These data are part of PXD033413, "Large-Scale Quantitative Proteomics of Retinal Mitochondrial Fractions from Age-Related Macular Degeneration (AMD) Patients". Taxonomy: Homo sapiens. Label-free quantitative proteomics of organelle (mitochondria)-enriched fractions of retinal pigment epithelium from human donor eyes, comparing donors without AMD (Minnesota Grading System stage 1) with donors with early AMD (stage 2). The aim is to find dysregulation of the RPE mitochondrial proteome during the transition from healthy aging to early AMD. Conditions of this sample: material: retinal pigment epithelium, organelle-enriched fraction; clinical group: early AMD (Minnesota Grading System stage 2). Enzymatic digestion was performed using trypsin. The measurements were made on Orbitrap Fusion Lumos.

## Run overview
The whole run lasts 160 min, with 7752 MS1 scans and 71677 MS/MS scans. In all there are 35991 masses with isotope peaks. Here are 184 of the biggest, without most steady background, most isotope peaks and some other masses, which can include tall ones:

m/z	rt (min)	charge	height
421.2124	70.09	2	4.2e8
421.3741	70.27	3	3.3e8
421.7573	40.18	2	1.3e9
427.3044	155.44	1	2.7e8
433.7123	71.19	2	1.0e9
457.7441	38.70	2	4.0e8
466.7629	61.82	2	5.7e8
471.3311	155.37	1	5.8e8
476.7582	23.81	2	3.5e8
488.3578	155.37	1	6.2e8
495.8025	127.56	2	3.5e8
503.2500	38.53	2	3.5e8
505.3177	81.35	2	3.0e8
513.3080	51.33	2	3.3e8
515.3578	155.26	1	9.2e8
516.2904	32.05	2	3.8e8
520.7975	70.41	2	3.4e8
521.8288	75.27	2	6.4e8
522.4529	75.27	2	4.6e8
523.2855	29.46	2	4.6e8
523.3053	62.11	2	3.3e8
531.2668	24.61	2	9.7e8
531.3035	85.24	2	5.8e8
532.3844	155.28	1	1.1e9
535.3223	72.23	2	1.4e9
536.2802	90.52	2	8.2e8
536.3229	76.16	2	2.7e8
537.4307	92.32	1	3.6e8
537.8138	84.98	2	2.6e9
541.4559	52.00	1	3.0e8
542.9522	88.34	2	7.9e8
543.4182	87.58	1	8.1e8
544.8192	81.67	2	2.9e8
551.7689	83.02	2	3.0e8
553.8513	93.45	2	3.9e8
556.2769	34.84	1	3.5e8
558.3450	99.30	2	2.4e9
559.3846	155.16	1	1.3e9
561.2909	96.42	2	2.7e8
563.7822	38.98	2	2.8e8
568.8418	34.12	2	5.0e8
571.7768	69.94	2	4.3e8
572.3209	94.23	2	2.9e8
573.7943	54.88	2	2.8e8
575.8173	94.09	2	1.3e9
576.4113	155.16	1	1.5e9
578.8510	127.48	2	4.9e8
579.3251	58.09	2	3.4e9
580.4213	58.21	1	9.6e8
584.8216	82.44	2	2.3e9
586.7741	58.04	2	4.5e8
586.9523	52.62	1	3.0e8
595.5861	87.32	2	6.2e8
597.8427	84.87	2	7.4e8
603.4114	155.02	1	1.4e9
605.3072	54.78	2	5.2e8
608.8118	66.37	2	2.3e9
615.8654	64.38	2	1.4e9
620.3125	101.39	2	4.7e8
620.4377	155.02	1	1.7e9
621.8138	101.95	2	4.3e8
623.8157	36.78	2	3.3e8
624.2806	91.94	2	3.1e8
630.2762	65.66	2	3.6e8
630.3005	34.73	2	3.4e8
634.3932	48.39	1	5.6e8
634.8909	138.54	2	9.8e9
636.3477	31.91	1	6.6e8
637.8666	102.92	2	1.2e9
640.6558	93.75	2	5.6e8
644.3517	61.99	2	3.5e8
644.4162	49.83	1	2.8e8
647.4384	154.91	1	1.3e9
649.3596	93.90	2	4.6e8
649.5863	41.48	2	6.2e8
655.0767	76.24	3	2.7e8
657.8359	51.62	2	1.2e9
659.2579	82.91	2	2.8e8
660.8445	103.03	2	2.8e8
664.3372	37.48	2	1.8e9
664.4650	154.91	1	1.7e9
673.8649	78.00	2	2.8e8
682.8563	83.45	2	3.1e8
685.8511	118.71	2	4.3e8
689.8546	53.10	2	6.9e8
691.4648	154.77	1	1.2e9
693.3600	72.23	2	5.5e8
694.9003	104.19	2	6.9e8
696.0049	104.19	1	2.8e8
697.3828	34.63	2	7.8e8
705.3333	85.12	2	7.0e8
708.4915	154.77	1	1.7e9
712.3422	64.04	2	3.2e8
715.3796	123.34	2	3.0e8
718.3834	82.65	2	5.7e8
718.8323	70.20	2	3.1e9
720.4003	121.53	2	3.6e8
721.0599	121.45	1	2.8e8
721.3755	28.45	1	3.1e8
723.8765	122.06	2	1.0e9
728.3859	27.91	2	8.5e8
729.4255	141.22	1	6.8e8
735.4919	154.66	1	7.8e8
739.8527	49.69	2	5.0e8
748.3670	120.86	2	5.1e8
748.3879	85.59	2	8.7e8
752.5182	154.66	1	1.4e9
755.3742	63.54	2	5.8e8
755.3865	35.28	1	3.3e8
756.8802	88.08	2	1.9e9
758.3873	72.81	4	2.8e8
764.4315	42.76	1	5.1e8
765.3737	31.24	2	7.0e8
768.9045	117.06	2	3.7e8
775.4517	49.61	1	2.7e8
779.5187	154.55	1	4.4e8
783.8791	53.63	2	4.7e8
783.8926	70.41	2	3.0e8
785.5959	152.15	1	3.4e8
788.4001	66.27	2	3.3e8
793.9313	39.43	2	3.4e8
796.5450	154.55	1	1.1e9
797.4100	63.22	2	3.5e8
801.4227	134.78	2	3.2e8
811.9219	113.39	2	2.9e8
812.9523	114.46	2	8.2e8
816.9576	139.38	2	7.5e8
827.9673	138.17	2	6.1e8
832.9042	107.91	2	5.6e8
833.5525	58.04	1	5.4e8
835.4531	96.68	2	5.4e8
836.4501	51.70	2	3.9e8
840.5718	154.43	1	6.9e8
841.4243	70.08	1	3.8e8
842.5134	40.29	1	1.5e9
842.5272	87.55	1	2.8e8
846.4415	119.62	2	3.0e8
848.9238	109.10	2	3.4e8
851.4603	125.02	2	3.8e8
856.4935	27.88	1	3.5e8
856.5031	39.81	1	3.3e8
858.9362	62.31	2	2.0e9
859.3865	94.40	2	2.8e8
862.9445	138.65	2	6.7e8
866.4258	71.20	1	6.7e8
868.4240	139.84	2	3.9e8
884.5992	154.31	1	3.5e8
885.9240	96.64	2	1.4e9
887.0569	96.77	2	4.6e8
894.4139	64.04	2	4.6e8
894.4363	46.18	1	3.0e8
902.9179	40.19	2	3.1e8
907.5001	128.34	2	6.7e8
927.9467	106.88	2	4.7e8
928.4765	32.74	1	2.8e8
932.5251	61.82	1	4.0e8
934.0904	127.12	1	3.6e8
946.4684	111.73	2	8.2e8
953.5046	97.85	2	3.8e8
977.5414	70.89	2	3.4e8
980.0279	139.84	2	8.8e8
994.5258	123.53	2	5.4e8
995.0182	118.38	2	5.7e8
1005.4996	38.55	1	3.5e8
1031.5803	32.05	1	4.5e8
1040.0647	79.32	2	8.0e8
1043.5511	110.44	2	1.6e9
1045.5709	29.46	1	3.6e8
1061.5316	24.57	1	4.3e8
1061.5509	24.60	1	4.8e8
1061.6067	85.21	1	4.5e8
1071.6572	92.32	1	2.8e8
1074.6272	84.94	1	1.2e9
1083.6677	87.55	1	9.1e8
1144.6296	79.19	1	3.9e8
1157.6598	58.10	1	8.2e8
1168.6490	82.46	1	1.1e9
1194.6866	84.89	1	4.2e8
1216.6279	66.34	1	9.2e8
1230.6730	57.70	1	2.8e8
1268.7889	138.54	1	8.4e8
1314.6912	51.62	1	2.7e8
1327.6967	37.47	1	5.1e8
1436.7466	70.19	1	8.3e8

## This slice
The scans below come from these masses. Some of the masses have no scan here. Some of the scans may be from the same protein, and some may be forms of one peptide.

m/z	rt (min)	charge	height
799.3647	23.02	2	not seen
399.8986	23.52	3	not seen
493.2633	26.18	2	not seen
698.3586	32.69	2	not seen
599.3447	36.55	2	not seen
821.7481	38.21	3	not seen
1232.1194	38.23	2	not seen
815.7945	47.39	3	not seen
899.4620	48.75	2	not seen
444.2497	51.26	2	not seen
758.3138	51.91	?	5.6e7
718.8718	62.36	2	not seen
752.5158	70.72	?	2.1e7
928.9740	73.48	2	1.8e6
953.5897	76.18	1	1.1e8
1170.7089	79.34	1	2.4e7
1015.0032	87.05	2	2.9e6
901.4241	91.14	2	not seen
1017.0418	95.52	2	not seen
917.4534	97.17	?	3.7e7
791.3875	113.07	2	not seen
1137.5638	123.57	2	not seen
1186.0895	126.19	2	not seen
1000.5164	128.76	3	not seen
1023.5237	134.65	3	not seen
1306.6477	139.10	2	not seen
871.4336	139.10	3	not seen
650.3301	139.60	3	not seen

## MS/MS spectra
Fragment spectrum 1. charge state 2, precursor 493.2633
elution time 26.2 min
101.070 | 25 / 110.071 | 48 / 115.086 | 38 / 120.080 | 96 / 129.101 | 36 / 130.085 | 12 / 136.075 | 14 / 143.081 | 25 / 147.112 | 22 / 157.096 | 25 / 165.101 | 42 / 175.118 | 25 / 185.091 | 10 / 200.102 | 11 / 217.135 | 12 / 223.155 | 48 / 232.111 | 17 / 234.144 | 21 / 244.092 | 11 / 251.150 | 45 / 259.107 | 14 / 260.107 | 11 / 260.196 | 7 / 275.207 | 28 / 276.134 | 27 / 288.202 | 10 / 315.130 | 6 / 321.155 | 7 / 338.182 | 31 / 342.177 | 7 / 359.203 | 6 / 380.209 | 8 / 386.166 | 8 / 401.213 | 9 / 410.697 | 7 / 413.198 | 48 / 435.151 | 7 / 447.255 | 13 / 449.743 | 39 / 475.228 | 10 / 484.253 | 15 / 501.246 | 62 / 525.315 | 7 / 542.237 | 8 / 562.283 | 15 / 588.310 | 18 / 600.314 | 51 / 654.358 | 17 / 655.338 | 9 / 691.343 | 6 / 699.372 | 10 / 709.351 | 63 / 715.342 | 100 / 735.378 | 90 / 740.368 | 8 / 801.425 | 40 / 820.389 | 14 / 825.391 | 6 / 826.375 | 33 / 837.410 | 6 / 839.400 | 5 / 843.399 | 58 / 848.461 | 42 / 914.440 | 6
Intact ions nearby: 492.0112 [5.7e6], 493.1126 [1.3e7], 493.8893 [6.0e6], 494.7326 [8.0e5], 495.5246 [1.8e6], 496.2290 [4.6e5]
Shortlist:
1. HLFTQPSR [99%]
From: Transmembrane protein 135 (TMEM135, Q86UB9)
Labelled peaks: 101.070 (Q immonium); 110.071 (H immonium); 120.080 (F immonium); 175.118 (y1); 223.155 (a2); 251.150 (b2); 342.177 (y3-NH3); 359.203 (y3); 380.209 (b3-H2O); 484.253 (prec-H2O²⁺); 588.310 (y5); 735.378 (y6); 848.461 (y7)

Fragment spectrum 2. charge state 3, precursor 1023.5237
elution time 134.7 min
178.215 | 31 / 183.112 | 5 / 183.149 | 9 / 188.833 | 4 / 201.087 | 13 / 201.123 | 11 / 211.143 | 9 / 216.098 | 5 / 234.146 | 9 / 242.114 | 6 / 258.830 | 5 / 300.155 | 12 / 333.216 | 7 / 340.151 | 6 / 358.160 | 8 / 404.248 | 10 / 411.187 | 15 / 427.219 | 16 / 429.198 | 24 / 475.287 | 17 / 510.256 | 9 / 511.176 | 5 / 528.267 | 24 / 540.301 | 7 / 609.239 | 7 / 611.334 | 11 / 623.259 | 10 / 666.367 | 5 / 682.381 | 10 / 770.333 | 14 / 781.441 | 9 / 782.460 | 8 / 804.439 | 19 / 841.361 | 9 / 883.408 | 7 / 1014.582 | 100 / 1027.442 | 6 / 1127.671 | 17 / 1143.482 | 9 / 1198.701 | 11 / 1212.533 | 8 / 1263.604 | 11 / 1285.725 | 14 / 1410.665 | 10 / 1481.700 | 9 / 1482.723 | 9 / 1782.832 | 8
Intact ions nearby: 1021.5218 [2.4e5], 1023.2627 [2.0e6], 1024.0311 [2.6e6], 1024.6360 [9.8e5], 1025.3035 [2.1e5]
Shortlist:
1. EVEAVIPDHC[Carbamidomethyl]IFASNTSALPISEIAAVSK [99%]
From: Trifunctional enzyme subunit alpha, mitochondrial (HADHA, P40939)
Labelled peaks: 183.149 (internal IP-CO); 201.087 (internal EA); 201.123 (a2); 211.143 (internal IP); 216.098 (internal NT); 234.146 (y2); 300.155 (internal VEA); 333.216 (y3); 340.151 (b3-H2O); 358.160 (b3); 404.248 (y4); 411.187 (b4-H2O); 427.219 (internal PISE); 429.198 (b4); 475.287 (y5); 510.256 (b5-H2O); 528.267 (b5); 540.301 (internal PISEI); 623.259 (internal PDHC[Carbamidomethyl]I); 770.333 (internal PDHC[Carbamidomethyl]IF); 804.439 (y8); 883.408 (b16-H2O²⁺); 1014.582 (y10); 1127.671 (y11); 1198.701 (y12); 1263.604 (b11); 1285.725 (y13); 1410.665 (b12); 1481.700 (b13)

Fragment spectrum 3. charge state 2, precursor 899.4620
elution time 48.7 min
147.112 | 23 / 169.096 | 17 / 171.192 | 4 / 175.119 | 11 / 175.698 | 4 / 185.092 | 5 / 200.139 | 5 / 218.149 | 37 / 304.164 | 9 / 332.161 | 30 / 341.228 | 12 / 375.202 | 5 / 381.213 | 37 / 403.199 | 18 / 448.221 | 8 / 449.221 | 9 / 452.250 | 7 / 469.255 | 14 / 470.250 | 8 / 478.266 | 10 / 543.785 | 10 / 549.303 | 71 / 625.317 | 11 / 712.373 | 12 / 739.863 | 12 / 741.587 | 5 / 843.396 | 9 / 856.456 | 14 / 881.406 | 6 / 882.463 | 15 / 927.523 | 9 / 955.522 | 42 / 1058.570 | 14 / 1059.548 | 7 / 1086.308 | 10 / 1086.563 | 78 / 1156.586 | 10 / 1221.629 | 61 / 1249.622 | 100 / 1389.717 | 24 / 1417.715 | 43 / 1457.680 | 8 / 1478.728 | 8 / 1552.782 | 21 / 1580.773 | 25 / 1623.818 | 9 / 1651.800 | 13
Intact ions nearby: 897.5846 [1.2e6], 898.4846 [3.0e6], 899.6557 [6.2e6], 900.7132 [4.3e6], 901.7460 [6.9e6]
Shortlist:
1. AIRPTSETVMYPAYAK [99%]
From: Bifunctional glutamate/proline--tRNA ligase (EPRS1, P07814)
Labelled peaks: 147.112 (y1); 169.096 (internal PA); 200.139 (y2-H2O); 218.149 (y2); 332.161 (internal YPA); 341.228 (b3); 381.213 (y3); 403.199 (internal PAYA); 452.250 (y4); 469.255 (b9-H2O²⁺); 478.266 (b9²⁺); 543.785 (b10²⁺); 549.303 (y5); 625.317 (b11²⁺); 712.373 (y6); 843.396 (y7); 856.456 (b8); 927.523 (a9); 955.522 (b9); 1058.570 (a10); 1086.563 (b10); 1221.629 (a11); 1249.622 (b11); 1389.717 (a13); 1417.715 (b13); 1457.680 (y13); 1552.782 (a14); 1580.773 (b14); 1623.818 (a15); 1651.800 (b15)

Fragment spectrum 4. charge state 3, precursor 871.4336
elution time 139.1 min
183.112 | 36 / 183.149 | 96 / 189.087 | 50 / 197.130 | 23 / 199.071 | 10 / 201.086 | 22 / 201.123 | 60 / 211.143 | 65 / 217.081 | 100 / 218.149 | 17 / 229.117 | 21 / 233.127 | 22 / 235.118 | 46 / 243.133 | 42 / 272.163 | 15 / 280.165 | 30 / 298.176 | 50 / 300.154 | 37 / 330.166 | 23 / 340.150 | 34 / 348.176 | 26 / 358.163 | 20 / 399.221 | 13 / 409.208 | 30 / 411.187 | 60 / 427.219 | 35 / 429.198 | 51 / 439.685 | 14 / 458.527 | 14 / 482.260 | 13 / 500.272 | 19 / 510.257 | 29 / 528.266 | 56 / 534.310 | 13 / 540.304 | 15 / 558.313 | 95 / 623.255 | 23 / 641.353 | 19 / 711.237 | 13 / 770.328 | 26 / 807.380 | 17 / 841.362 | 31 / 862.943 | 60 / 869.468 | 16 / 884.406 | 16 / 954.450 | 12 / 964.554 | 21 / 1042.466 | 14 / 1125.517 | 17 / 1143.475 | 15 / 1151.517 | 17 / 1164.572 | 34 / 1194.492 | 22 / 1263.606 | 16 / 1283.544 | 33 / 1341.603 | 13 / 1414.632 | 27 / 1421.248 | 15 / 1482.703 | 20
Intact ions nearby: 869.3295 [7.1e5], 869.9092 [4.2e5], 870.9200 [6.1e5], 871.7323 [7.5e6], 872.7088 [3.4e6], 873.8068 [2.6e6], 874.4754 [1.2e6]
Compared with scan 2, this peptide measures about 456.27 Da lighter. Shared peaks include scan 2's b3, b4, b5 and b11. Shifted by that mass: that scan's y8 to 348.176 (y3 here), y10 to 558.313 (y5 here).
Shortlist:
1. EVEAVIPDHC[Carbamidomethyl]IFASNTSALPISEI [90%]
From: Trifunctional enzyme subunit alpha, mitochondrial (HADHA, P40939)
Labelled peaks: 201.123 (a2); 229.117 (b2); 243.133 (y2-H2O); 272.163 (internal SAL); 280.165 (internal PIS-H2O); 298.176 (internal PIS); 300.154 (internal VEA); 330.166 (a3); 340.150 (b3-H2O); 348.176 (y3); 358.163 (b3); 399.221 (internal VEAV); 411.187 (b4-H2O); 427.219 (internal PISE); 429.198 (b4); 500.272 (a5); 510.257 (b5-H2O); 528.266 (b5); 540.304 (y5-H2O); 558.313 (y5); 641.353 (b6); 770.328 (internal PDHC[Carbamidomethyl]IF); 1263.606 (b11)

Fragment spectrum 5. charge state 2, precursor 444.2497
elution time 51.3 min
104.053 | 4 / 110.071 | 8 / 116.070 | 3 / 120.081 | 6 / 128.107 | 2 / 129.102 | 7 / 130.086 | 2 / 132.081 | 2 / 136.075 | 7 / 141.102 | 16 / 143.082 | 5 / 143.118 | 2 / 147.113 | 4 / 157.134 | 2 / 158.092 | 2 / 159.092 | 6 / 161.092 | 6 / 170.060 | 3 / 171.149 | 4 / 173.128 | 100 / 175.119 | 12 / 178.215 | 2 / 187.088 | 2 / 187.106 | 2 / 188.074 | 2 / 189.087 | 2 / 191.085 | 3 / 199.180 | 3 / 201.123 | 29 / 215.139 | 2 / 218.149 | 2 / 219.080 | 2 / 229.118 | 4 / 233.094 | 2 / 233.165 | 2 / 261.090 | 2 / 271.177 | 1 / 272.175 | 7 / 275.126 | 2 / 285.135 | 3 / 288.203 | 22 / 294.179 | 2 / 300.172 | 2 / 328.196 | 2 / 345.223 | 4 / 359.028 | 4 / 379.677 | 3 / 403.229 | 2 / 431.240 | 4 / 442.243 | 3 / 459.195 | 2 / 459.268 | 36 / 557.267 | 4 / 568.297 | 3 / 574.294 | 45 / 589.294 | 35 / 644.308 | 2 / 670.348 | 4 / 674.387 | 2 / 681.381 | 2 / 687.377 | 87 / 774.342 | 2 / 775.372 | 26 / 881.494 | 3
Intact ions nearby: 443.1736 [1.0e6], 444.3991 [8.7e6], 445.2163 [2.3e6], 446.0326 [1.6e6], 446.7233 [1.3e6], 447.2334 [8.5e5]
Shortlist:
1. SLLDNGLR [99%]
From: Cytochrome b-c1 complex subunit 1, mitochondrial (UQCRC1, P31930)
Labelled peaks: 158.092 (y1-NH3); 173.128 (a2); 175.119 (y1); 201.123 (b2); 229.118 (internal LD); 271.177 (y2-NH3); 288.203 (y2); 328.196 (y3-NH3); 345.223 (y3); 442.243 (y4-NH3); 459.268 (y4); 557.267 (y5-NH3); 574.294 (y5); 670.348 (y6-NH3); 687.377 (y6)

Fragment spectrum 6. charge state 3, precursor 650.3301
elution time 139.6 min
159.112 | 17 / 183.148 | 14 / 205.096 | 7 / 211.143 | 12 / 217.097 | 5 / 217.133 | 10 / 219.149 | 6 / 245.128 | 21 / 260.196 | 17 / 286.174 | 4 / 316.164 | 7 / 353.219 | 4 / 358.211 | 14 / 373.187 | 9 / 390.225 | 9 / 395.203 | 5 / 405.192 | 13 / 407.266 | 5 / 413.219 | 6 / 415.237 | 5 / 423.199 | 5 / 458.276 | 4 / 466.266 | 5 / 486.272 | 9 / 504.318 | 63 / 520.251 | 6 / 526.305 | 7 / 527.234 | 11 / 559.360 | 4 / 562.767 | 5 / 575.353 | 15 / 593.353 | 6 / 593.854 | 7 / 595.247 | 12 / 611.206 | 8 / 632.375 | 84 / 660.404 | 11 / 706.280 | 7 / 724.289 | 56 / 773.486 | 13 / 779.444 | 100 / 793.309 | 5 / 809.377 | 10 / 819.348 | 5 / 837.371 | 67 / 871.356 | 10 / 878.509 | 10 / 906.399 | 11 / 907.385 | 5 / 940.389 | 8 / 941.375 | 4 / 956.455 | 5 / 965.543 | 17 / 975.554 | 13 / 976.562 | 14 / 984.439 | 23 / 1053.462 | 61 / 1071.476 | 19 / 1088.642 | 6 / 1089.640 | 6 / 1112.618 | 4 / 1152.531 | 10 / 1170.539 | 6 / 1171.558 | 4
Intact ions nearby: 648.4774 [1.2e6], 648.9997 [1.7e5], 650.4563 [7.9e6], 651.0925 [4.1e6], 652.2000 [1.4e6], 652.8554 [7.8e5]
Shortlist:
1. IGDHGDELFSVFGAPFLK [99%]
From: Liver carboxylesterase 1 (CES1, P23141)
Labelled peaks: 205.096 (internal FG); 217.133 (internal PF-CO); 245.128 (internal PF); 260.196 (y2); 316.164 (internal APF); 358.211 (internal PFL); 373.187 (internal FGAP); 390.225 (y7²⁺); 395.203 (a4); 407.266 (y3); 423.199 (b4); 504.318 (y4); 527.234 (b10-H2O²⁺); 575.353 (y5); 595.247 (b6); 632.375 (y6); 706.280 (b7-H2O); 724.289 (b7); 779.444 (y7); 809.377 (a8); 837.371 (b8); 878.509 (y8); 965.543 (y9); 984.439 (b9); 1053.462 (b10-H2O); 1071.476 (b10); 1112.618 (y10); 1152.531 (b11-H2O); 1170.539 (b11)

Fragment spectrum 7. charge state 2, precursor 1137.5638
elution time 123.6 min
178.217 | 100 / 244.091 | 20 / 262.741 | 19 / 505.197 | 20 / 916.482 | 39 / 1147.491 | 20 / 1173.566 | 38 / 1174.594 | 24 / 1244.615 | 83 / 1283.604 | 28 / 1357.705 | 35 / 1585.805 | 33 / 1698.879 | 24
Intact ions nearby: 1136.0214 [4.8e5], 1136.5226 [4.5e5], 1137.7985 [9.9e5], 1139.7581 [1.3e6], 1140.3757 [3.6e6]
Shortlist:
1. NENFAIDLIAEQPVSEVETR [90%]
From: NADH dehydrogenase [ubiquinone] iron-sulfur protein 6, mitochondrial (NDUFS6, O75380)
Labelled peaks: 244.091 (b2); 505.197 (b4); 916.482 (y8); 1173.566 (y10); 1244.615 (y11); 1357.705 (y12); 1585.805 (y14); 1698.879 (y15)

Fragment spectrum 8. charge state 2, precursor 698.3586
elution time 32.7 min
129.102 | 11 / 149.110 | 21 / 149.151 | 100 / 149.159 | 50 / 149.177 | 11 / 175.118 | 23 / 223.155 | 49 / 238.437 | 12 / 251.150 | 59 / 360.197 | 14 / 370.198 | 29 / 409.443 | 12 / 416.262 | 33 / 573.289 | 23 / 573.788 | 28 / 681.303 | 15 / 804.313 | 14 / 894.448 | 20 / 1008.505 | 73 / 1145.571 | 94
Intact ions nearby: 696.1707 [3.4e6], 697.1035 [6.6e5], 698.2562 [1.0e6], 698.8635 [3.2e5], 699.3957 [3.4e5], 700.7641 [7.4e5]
Shortlist:
1. HLHNSYLDLQR [85%]
From: Protein sel-1 homolog 3 (SEL1L3, Q68CR1)
Labelled peaks: 175.118 (y1); 223.155 (a2); 251.150 (b2); 370.198 (b3-H2O); 416.262 (y3); 573.289 (y9²⁺); 573.788 (y9²⁺ iso1); 1008.505 (y8); 1145.571 (y9)

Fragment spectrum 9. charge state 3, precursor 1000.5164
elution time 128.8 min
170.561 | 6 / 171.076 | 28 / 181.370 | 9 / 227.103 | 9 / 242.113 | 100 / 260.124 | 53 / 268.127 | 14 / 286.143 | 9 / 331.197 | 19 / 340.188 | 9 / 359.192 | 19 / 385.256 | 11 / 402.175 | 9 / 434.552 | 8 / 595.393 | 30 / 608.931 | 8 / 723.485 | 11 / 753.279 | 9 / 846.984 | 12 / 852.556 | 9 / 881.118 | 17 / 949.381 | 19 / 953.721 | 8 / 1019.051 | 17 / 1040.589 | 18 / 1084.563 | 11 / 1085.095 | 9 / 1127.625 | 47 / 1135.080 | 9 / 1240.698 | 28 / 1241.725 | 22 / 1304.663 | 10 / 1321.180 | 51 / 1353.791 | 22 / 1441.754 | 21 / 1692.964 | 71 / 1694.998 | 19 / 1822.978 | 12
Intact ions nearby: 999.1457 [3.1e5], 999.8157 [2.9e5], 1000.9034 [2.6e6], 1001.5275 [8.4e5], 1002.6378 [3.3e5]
Shortlist:
1. TSAVPSTSTMSQEPELLISGMEKPLPLR [90%]
From: Stimulator of interferon genes protein (STING1, Q86WV6)
Labelled peaks: 171.076 (b2-H2O); 227.103 (internal EP); 242.113 (b3-H2O); 260.124 (b3); 331.197 (a4); 340.188 (internal PEL); 359.192 (b4); 385.256 (y3); 595.393 (y5); 723.485 (y6); 846.984 (y15²⁺); 1019.051 (y18²⁺); 1040.589 (y9); 1084.563 (y19²⁺); 1127.625 (y10); 1240.698 (y11); 1321.180 (y24²⁺); 1353.791 (y12); 1692.964 (y15)

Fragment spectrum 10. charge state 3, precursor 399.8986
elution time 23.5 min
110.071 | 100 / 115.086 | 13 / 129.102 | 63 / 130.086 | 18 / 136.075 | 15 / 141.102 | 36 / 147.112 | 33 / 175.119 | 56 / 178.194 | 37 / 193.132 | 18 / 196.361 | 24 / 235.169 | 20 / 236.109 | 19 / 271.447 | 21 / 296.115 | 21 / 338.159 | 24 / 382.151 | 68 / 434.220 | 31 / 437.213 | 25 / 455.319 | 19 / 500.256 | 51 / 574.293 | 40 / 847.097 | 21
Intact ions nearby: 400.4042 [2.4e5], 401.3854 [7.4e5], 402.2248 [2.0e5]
Shortlist: no peptide assigned

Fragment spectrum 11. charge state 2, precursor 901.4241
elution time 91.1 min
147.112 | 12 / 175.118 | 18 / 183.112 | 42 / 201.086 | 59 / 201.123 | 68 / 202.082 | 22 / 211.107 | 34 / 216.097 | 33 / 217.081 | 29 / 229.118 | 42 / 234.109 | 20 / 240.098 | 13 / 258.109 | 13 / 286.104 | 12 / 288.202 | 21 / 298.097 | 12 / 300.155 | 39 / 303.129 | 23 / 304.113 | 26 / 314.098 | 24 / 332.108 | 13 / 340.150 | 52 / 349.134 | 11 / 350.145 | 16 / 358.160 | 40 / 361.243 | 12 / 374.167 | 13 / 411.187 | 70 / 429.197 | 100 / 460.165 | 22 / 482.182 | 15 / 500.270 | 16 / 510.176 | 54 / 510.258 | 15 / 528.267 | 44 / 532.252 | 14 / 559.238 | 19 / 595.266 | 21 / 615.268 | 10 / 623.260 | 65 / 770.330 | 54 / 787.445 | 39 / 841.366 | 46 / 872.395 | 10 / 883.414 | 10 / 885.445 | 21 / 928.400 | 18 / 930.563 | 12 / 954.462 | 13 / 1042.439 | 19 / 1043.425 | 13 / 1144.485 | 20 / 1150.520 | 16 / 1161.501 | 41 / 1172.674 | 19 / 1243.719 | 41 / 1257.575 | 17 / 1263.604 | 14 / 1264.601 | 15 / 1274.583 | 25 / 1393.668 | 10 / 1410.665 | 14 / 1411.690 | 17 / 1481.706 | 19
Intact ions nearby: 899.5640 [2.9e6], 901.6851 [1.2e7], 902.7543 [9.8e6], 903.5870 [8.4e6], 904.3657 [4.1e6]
Compared with scan 4, this peptide measures about 810.45 Da lighter. Recurring here: that scan's b2, b3, b4, b5 and b11.
Shortlist:
1. EVEAVIPDHC[Carbamidomethyl]IFASNT [99%]
From: Trifunctional enzyme subunit alpha, mitochondrial (HADHA, P40939)
Labelled peaks: 201.086 (internal EA); 201.123 (a2); 202.082 (internal SN); 211.107 (b2-H2O); 216.097 (y2-H2O); 217.081 (y2-NH3); 229.118 (b2); 234.109 (y2); 298.097 (internal HC[Carbamidomethyl]); 300.155 (internal VEA); 303.129 (y3-H2O); 304.113 (y3-NH3); 340.150 (b3-H2O); 350.145 (internal PDH); 358.160 (b3); 374.167 (y4-H2O); 411.187 (b4-H2O); 429.197 (b4); 500.270 (a5); 510.176 (internal PDHC[Carbamidomethyl]); 510.258 (b5-H2O); 528.267 (b5); 623.260 (internal PDHC[Carbamidomethyl]I); 770.330 (internal PDHC[Carbamidomethyl]IF); 1150.520 (b10); 1161.501 (y10); 1263.604 (b11); 1264.601 (b11 iso1); 1274.583 (y11); 1410.665 (b12); 1481.706 (b13)

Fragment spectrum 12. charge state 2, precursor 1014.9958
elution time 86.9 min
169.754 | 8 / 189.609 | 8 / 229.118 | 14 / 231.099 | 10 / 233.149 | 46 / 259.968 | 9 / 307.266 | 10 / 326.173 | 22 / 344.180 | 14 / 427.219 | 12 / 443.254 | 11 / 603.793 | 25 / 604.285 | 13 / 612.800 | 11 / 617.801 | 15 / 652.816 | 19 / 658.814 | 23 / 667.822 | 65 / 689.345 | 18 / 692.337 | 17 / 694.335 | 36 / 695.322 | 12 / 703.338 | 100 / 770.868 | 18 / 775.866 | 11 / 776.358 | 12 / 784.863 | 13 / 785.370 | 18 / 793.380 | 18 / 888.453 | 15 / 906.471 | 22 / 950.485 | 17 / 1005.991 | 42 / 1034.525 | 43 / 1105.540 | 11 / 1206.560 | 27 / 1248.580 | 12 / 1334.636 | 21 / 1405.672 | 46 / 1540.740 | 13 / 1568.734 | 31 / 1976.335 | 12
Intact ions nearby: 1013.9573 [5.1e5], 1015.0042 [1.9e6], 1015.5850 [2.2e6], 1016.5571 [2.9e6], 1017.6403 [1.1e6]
Shortlist:
1. TPLDQHTLQGDQAYVETI [99%]
From: Protein sel-1 homolog 3 (SEL1L3, Q68CR1)
Labelled peaks: 229.118 (internal LD); 231.099 (internal ET); 233.149 (y2); 326.173 (internal PLD); 344.180 (y3-H2O); 427.219 (b4); 443.254 (y4-H2O); 603.793 (b11²⁺); 658.814 (b12-H2O²⁺); 667.822 (b12²⁺); 692.337 (b6); 694.335 (b13-H2O²⁺); 703.338 (b13²⁺); 775.866 (b14-H2O²⁺); 776.358 (b7-NH3); 784.863 (b14²⁺); 785.370 (b14²⁺ iso1); 793.380 (b7); 888.453 (b8-H2O); 906.471 (b8); 1005.991 (prec-H2O²⁺); 1034.525 (b9); 1206.560 (b11); 1334.636 (b12); 1405.672 (b13); 1540.740 (a14); 1568.734 (b14)

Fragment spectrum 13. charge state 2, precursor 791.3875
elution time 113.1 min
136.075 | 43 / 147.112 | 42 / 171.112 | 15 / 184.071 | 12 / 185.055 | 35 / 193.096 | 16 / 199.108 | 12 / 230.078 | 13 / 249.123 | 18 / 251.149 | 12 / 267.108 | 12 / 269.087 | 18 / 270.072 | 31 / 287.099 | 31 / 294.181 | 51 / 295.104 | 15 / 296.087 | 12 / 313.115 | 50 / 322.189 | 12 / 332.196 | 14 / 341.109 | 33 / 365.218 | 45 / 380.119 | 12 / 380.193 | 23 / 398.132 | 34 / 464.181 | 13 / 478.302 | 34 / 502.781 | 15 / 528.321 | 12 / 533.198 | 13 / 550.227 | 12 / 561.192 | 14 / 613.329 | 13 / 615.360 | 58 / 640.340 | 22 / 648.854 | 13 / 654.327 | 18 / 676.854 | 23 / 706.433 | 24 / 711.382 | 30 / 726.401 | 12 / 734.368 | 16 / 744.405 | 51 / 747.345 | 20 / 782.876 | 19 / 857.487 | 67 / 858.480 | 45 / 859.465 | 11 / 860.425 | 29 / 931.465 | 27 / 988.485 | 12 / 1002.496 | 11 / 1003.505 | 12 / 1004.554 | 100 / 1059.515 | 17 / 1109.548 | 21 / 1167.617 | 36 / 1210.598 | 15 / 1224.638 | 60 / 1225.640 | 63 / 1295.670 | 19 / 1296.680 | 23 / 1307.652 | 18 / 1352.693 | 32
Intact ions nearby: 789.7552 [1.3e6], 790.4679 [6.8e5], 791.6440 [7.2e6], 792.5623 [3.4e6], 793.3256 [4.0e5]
Shortlist:
1. NN[Deamidated]GAGYFLEHLAFK [99%]
From: Cytochrome b-c1 complex subunit 1, mitochondrial (UQCRC1, P31930)
Labelled peaks: 136.075 (Y immonium); 147.112 (y1); 230.078 (b2); 251.149 (internal HL); 267.108 (internal EH); 269.087 (b3-H2O); 270.072 (b3-NH3); 287.099 (b3); 294.181 (y2); 322.189 (internal HLA); 332.196 (internal LAF); 341.109 (b4-NH3); 365.218 (y3); 380.193 (internal LEH); 398.132 (b5-NH3); 478.302 (y4); 502.781 (y8²⁺); 561.192 (b6-NH3); 615.360 (y5); 676.854 (y12²⁺); 734.368 (y13²⁺); 744.405 (y6); 782.876 (prec-NH3²⁺); 857.487 (y7); 1004.554 (y8); 1167.617 (y9); 1224.638 (y10); 1225.640 (y10 iso1); 1295.670 (y11); 1296.680 (y11 iso1); 1352.693 (y12)

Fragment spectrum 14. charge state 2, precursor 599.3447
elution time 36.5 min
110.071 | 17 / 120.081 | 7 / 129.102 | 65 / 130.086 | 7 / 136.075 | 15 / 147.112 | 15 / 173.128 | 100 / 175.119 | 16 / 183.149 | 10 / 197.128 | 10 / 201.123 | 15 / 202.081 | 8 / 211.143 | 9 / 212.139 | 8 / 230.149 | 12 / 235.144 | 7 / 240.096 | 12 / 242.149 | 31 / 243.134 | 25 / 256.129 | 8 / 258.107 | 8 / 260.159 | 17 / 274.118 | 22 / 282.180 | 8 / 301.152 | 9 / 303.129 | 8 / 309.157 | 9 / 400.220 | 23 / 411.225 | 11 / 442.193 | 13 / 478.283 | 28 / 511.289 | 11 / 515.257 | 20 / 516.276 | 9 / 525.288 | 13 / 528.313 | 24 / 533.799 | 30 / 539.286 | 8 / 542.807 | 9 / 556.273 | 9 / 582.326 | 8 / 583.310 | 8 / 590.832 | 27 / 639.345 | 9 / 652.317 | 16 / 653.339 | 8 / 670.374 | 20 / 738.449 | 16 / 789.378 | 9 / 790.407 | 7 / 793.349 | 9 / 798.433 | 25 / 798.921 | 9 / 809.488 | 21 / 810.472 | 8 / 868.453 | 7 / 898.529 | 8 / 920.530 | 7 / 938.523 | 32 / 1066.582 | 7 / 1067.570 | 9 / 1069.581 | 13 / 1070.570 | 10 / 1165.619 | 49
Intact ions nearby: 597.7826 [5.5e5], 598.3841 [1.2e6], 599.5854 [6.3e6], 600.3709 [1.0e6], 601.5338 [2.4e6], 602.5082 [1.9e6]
Shortlist:
1. KGDVKPLAEQI [99%]
From: Liver carboxylesterase 1 (CES1, P23141)
Labelled peaks: 242.149 (y2-H2O); 243.134 (y2-NH3); 260.159 (y2); 282.180 (internal PLA); 301.152 (b3); 400.220 (b4); 411.225 (internal PLAE); 511.289 (b5-NH3); 525.288 (b10-NH3²⁺); 528.313 (b5); 533.799 (b10²⁺); 590.832 (prec-NH3²⁺); 653.339 (y6-NH3); 670.374 (y6); 738.449 (b7); 809.488 (b8); 920.530 (b9-H2O); 938.523 (b9); 1066.582 (b10); 1069.581 (y10)

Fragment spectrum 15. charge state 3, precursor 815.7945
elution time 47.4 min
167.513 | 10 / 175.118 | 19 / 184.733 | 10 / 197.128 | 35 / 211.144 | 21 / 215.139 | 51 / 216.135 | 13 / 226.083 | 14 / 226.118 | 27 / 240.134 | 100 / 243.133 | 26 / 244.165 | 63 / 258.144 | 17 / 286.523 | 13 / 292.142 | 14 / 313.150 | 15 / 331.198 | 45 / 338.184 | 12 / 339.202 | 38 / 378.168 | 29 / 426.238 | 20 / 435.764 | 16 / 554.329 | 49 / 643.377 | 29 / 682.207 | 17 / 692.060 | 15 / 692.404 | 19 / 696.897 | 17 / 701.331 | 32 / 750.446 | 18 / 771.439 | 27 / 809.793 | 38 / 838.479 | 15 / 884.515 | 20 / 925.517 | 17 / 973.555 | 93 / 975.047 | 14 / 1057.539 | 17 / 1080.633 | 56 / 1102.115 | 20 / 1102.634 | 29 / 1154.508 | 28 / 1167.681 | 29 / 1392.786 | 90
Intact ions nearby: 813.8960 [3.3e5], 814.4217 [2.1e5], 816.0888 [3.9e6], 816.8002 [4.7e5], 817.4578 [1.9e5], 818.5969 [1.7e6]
Shortlist:
1. ELEKPIQSKPQSPVIQAAAVSPK [99%]
From: Brefeldin A-inhibited guanine nucleotide-exchange protein 2 (ARFGEF2, Q9Y6D5)
Labelled peaks: 197.128 (internal PV); 211.144 (internal PI); 215.139 (a2); 216.135 (internal SK); 226.118 (internal PQ); 240.134 (internal EK-H2O); 243.133 (b2); 244.165 (y2); 258.144 (internal EK); 313.150 (internal PQS); 331.198 (y3); 339.202 (internal PIQ); 554.329 (y6-H2O); 643.377 (y7); 692.404 (b6-H2O); 696.897 (y14²⁺); 771.439 (y8); 809.793 (prec-H2O³⁺); 838.479 (b7); 884.515 (y9); 925.517 (b8); 973.555 (y19²⁺); 1080.633 (y11); 1102.115 (y21²⁺); 1167.681 (y12); 1392.786 (y14)

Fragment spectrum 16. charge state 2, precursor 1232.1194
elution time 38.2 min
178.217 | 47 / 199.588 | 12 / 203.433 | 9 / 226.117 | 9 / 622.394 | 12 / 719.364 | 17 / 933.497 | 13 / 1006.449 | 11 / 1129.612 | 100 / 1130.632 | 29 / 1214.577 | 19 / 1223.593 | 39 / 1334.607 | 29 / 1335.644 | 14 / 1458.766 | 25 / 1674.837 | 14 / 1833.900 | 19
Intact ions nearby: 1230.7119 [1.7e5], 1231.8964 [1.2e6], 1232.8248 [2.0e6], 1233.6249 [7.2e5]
Shortlist:
1. KC[Carbamidomethyl]EVLC[Carbamidomethyl]SQSNKPVTLTVEQSR [90%]
From: Transmembrane 9 superfamily member 4 (TM9SF4, Q92544)
Labelled peaks: 719.364 (y6); 933.497 (y8); 1129.612 (y10); 1223.593 (prec-NH3²⁺); 1334.607 (b11); 1458.766 (y13); 1833.900 (y16)

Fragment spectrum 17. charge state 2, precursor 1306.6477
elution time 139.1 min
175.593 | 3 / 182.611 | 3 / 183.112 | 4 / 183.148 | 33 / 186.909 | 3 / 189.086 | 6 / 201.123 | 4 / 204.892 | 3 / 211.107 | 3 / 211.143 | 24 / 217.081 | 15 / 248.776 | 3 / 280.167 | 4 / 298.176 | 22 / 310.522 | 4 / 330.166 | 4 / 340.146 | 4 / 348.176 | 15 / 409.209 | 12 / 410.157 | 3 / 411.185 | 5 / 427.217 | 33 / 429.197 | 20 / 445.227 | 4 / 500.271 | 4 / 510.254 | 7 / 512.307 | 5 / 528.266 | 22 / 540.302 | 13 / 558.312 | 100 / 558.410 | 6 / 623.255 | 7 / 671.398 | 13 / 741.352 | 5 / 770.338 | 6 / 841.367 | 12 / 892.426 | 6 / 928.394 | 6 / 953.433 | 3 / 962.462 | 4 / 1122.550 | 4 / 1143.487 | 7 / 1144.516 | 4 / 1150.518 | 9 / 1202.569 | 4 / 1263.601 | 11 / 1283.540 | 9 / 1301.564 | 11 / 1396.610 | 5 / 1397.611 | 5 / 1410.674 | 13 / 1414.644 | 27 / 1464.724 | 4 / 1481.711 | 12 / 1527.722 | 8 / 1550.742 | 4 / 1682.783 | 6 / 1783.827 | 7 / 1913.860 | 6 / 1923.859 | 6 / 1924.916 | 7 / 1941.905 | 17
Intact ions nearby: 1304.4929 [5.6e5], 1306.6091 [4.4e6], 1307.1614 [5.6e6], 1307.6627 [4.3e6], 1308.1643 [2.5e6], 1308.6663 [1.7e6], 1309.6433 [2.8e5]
Same neutral mass as scan 4, in a different charge state and at about the same time. Recurring here: that scan's b4, b5, b11, y3 and y5.
Shortlist:
1. EVEAVIPDHC[Carbamidomethyl]IFASNTSALPISEI [90%]
From: Trifunctional enzyme subunit alpha, mitochondrial (HADHA, P40939)
Labelled peaks: 183.148 (internal IP-CO); 189.086 (internal TS); 201.123 (a2); 211.107 (b2-H2O); 211.143 (internal IP); 217.081 (internal SE); 280.167 (internal PIS-H2O); 298.176 (internal PIS); 330.166 (a3); 340.146 (b3-H2O); 348.176 (y3); 411.185 (b4-H2O); 427.217 (internal PISE); 429.197 (b4); 500.271 (a5); 510.254 (b5-H2O); 528.266 (b5); 540.302 (y5-H2O); 558.312 (y5); 623.255 (internal PDHC[Carbamidomethyl]I); 671.398 (y6); 741.352 (b13²⁺); 892.426 (b16²⁺); 1150.518 (b10); 1263.601 (b11); 1410.674 (b12); 1481.711 (b13); 1550.742 (b14-H2O); 1682.783 (b15); 1783.827 (b16); 1941.905 (b18)

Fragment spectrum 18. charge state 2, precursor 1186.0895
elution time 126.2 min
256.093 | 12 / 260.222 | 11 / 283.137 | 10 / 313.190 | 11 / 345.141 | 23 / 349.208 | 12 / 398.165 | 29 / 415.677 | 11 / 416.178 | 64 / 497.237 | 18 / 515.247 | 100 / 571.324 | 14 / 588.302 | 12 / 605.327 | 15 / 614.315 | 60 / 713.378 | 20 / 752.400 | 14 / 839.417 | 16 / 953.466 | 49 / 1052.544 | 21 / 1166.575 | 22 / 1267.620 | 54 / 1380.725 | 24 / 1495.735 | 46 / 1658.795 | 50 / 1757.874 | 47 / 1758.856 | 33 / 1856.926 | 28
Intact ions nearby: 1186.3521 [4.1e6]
Shortlist:
1. DSAAAVVVYDITNVNSFQQTTK [99%]
From: a variant or close relative of Ras-related protein Rab-6A (RAB6A, P20340)
Labelled peaks: 256.093 (b3-H2O); 313.190 (internal AAAV); 345.141 (b4); 349.208 (y3); 398.165 (b5-H2O); 416.178 (b5); 497.237 (b6-H2O); 515.247 (b6); 588.302 (y5-NH3); 605.327 (y5); 614.315 (b7); 713.378 (b8); 752.400 (y6); 839.417 (y7); 953.466 (y8); 1052.544 (y9); 1166.575 (y10); 1267.620 (y11); 1380.725 (y12); 1495.735 (y13); 1658.795 (y14); 1757.874 (y15); 1856.926 (y16)

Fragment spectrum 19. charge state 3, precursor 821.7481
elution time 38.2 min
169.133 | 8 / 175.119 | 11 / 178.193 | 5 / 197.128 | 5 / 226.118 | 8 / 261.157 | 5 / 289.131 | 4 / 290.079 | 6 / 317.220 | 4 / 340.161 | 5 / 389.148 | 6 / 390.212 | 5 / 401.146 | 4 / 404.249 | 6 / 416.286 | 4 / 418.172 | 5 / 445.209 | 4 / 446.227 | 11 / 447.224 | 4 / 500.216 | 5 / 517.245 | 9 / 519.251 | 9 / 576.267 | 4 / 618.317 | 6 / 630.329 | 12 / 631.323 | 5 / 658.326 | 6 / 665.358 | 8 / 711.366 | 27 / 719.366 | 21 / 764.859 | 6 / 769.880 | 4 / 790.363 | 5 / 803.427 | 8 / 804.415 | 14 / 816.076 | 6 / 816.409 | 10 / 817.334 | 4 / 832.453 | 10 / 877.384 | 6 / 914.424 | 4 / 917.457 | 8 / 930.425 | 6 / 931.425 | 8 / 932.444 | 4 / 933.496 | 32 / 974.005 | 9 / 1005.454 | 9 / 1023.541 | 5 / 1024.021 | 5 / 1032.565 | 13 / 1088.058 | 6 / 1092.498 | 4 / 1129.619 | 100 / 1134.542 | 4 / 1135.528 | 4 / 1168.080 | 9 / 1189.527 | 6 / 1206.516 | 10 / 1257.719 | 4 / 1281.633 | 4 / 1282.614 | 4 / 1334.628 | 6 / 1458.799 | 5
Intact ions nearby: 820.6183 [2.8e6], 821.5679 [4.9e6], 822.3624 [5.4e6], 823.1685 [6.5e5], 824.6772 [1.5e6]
The same neutral mass as scan 16, at another charge and at about the same time. Recurring here: scan 16's b11, y6, y8 and y10.
Shortlist:
1. KC[Carbamidomethyl]EVLC[Carbamidomethyl]SQSNKPVTLTVEQSR [99%]
From: Transmembrane 9 superfamily member 4 (TM9SF4, Q92544)
Labelled peaks: 169.133 (internal PV-CO); 175.119 (y1); 197.128 (internal PV); 289.131 (b2); 290.079 (internal C[Carbamidomethyl]E); 389.148 (internal C[Carbamidomethyl]EV); 390.212 (y3); 401.146 (b3-NH3); 418.172 (b3); 500.216 (b4-NH3); 517.245 (b4); 519.251 (y4); 618.317 (y5); 630.329 (b5); 719.366 (y6); 790.363 (b6); 816.076 (prec-NH3³⁺); 816.409 (b14²⁺); 832.453 (y7); 877.384 (b7); 917.457 (y16²⁺); 933.496 (y8); 974.005 (y17²⁺); 1005.454 (b8); 1023.541 (y18²⁺); 1032.565 (y9); 1088.058 (y19²⁺); 1092.498 (b9); 1129.619 (y10); 1168.080 (y20²⁺); 1206.516 (b10); 1257.719 (y11); 1334.628 (b11); 1458.799 (y13)

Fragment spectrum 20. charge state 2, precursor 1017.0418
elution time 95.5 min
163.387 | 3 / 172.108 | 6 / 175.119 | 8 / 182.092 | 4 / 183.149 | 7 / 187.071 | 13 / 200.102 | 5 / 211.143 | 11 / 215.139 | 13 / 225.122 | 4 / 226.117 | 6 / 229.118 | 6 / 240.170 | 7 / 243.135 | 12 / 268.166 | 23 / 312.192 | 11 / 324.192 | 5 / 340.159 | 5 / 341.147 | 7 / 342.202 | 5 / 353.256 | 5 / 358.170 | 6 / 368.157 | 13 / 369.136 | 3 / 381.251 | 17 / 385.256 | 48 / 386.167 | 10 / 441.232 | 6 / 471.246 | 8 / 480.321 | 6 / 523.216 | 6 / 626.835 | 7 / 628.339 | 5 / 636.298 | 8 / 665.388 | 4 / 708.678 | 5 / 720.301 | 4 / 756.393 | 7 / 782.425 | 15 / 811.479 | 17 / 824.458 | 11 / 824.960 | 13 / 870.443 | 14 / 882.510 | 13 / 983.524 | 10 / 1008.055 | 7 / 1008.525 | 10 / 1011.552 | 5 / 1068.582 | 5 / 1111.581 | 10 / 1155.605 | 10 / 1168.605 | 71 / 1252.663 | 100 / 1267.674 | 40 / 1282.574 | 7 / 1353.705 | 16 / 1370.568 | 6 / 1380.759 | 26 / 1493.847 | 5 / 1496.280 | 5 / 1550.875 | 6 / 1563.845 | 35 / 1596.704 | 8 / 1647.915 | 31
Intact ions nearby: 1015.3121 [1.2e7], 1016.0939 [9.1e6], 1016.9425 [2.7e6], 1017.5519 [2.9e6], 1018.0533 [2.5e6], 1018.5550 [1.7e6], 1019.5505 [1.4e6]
Shortlist:
1. QAGEPGLLVGQINQQDPLR [99%]
From: Long-chain fatty acid transport protein 1 (SLC27A1, Q6PCB7)
Labelled peaks: 172.108 (a2); 175.119 (y1); 182.092 (b2-H2O); 183.149 (internal PL-CO); 187.071 (internal GE); 200.102 (b2); 211.143 (internal PL); 268.166 (internal PGL); 341.147 (internal QDP); 358.170 (a4); 368.157 (b4-H2O); 369.136 (b4-NH3); 381.251 (internal PGLL); 385.256 (y3); 386.167 (b4); 480.321 (internal PGLLV); 523.216 (b6-NH3); 628.339 (y5); 636.298 (b7-NH3); 756.393 (y6); 824.458 (y15²⁺); 824.960 (y15²⁺ iso1); 870.443 (y7); 983.524 (y8); 1008.525 (prec-NH3²⁺); 1111.581 (y9); 1168.605 (y10); 1267.674 (y11); 1380.759 (y12); 1493.847 (y13); 1550.875 (y14); 1647.915 (y15)

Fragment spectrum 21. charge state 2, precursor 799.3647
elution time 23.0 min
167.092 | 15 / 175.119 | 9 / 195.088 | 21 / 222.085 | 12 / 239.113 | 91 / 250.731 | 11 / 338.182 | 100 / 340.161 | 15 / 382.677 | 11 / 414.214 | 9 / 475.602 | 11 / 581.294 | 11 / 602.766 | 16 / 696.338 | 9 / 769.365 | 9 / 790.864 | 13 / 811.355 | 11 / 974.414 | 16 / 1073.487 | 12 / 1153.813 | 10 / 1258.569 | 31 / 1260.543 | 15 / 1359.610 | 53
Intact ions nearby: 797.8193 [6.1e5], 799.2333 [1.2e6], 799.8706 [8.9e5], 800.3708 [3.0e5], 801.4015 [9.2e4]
Shortlist:
1. THTGQVYDDKDYR [99%]
From: NADH dehydrogenase [ubiquinone] iron-sulfur protein 6, mitochondrial (NDUFS6, O75380)
Labelled peaks: 175.119 (y1); 239.113 (b2); 338.182 (y2); 340.161 (b3); 696.338 (y5); 769.365 (b7-H2O); 811.355 (y6); 974.414 (y7); 1073.487 (y8); 1258.569 (y10); 1260.543 (b11); 1359.610 (y11)

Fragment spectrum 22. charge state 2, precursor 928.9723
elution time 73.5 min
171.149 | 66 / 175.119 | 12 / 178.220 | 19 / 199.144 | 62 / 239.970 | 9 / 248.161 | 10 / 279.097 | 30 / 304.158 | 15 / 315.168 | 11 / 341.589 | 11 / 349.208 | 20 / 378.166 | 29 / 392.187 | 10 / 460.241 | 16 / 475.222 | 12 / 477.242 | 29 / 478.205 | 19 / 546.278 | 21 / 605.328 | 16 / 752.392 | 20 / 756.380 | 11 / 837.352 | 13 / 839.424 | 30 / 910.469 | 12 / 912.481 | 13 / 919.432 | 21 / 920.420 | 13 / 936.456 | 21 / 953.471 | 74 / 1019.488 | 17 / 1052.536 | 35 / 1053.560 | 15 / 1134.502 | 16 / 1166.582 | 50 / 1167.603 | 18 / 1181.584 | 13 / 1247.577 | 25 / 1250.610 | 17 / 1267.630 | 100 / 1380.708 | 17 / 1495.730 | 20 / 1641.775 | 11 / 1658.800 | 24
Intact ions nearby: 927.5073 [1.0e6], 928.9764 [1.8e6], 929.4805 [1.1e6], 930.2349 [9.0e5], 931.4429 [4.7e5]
Compared with scan 18, this peptide measures about 514.23 Da lighter. Recurring here: that scan's y7, y8, y9, y10, y11, y12, y13 and y14. Moved by the same mass: that scan's b8 to 199.144 (b2 here).
Shortlist:
1. VVYDITNVNSFQQTTK [99%]
From: Ras-related protein Rab-6A (RAB6A, P20340) (or a close relative)
Labelled peaks: 171.149 (a2); 199.144 (b2); 248.161 (y2); 279.097 (internal YD); 315.168 (internal TNV); 349.208 (y3); 378.166 (internal VYD); 460.241 (y4-NH3); 605.328 (y5); 752.392 (y6); 839.424 (y7); 953.471 (y8); 1052.536 (y9); 1166.582 (y10); 1250.610 (y11-NH3); 1267.630 (y11); 1380.708 (y12); 1495.730 (y13); 1641.775 (y14-NH3); 1658.800 (y14)

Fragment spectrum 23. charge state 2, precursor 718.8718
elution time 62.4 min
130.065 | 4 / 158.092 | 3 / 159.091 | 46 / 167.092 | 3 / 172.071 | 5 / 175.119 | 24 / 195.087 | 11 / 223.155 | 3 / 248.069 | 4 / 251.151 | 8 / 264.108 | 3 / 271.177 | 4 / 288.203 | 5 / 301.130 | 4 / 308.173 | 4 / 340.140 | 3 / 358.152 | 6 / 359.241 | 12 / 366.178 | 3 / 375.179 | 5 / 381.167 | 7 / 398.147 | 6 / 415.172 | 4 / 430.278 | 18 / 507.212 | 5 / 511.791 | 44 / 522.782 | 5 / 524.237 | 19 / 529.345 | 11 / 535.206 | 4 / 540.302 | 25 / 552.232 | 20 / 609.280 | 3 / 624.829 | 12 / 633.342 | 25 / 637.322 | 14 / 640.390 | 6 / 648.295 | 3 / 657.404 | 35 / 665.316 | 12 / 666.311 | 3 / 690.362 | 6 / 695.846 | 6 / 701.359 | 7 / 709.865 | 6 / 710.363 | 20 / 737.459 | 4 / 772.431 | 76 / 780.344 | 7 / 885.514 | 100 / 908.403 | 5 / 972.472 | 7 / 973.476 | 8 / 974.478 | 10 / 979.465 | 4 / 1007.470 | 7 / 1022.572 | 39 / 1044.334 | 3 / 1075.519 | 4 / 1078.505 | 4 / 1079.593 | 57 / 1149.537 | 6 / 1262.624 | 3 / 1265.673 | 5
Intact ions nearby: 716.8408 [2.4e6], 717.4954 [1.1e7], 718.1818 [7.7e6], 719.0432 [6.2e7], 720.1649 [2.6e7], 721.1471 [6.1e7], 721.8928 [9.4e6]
Shortlist:
1. GNWGHLDQVAALR [99%]
From: Liver carboxylesterase 1 (CES1, P23141)
Labelled peaks: 158.092 (y1-NH3); 159.091 (W immonium); 167.092 (internal GH-CO); 172.071 (b2); 175.119 (y1); 195.087 (internal GH); 223.155 (internal HL-CO); 251.151 (internal HL); 271.177 (y2-NH3); 288.203 (y2); 301.130 (internal NW); 308.173 (internal GHL); 340.140 (b3-H2O); 358.152 (b3); 359.241 (y3); 366.178 (internal HLD); 381.167 (internal WGH); 398.147 (b4-NH3); 415.172 (b4); 430.278 (y4); 511.791 (y9²⁺); 524.237 (a5); 529.345 (y5); 535.206 (b5-NH3); 540.302 (y10²⁺); 552.232 (b5); 624.829 (y11-NH3²⁺); 633.342 (y11²⁺); 637.322 (a6); 648.295 (b6-NH3); 657.404 (y6); 665.316 (b6); 690.362 (y12²⁺); 709.865 (prec-H2O²⁺); 710.363 (prec-NH3²⁺); 772.431 (y7); 780.344 (b7); 885.514 (y8); 908.403 (b8); 1007.470 (b9); 1022.572 (y9); 1078.505 (b10); 1079.593 (y10); 1149.537 (b11); 1262.624 (b12); 1265.673 (y11)

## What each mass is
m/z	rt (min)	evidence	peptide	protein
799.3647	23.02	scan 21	THTGQVYDDKDYR	NDUFS6
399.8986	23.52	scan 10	no label	-
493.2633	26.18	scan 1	HLFTQPSR	TMEM135
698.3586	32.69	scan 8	HLHNSYLDLQR	SEL1L3
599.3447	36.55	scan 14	KGDVKPLAEQI	CES1
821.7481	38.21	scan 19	KC[Carbamidomethyl]EVLC[Carbamidomethyl]SQSNKPVTLTVEQSR	TM9SF4
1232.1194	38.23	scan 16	KC[Carbamidomethyl]EVLC[Carbamidomethyl]SQSNKPVTLTVEQSR	TM9SF4
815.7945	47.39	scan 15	ELEKPIQSKPQSPVIQAAAVSPK	ARFGEF2
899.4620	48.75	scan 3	AIRPTSETVMYPAYAK	EPRS1
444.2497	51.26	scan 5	SLLDNGLR	UQCRC1
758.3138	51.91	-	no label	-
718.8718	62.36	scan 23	GNWGHLDQVAALR	CES1
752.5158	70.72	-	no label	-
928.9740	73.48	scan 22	VVYDITNVNSFQQTTK	RAB6A (or a close relative)
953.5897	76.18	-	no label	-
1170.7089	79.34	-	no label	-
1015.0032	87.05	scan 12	TPLDQHTLQGDQAYVETI	SEL1L3
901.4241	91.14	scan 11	EVEAVIPDHC[Carbamidomethyl]IFASNT	HADHA
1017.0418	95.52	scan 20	QAGEPGLLVGQINQQDPLR	SLC27A1
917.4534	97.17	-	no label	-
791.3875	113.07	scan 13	NN[Deamidated]GAGYFLEHLAFK	UQCRC1
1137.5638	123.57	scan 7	NENFAIDLIAEQPVSEVETR	NDUFS6
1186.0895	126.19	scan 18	DSAAAVVVYDITNVNSFQQTTK	a variant or close relative of RAB6A
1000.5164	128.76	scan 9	TSAVPSTSTMSQEPELLISGMEKPLPLR	STING1
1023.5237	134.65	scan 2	EVEAVIPDHC[Carbamidomethyl]IFASNTSALPISEIAAVSK	HADHA
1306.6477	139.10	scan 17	EVEAVIPDHC[Carbamidomethyl]IFASNTSALPISEI	HADHA
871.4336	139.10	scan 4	EVEAVIPDHC[Carbamidomethyl]IFASNTSALPISEI	HADHA
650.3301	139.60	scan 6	IGDHGDELFSVFGAPFLK	CES1

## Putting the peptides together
- Scans 2, 4, 11 and 17: 3 peptides of Trifunctional enzyme subunit alpha, mitochondrial (HADHA, P40939). These scans cover residues 461-489 of its 763 residues.
- Scans 5 and 13: 2 peptides of Cytochrome b-c1 complex subunit 1, mitochondrial (UQCRC1, P31930). These scans cover residues 51-58 and 86-99 of its 480 residues.
- Scans 6, 14 and 23: 3 peptides of Liver carboxylesterase 1 (CES1, P23141). These scans cover residues 187-199, 258-268 and 465-482 of its 567 residues.
- Scans 7 and 21: 2 peptides of NADH dehydrogenase [ubiquinone] iron-sulfur protein 6, mitochondrial (NDUFS6, O75380). These scans cover residues 40-52 and 64-83 of its 124 residues.
- Scans 8 and 12: 2 peptides of Protein sel-1 homolog 3 (SEL1L3, Q68CR1). These scans cover residues 476-486 and 641-658 of its 1132 residues.
- Scans 18 and 22: 2 peptides of Ras-related protein Rab-6A (RAB6A, P20340) or of its close relatives.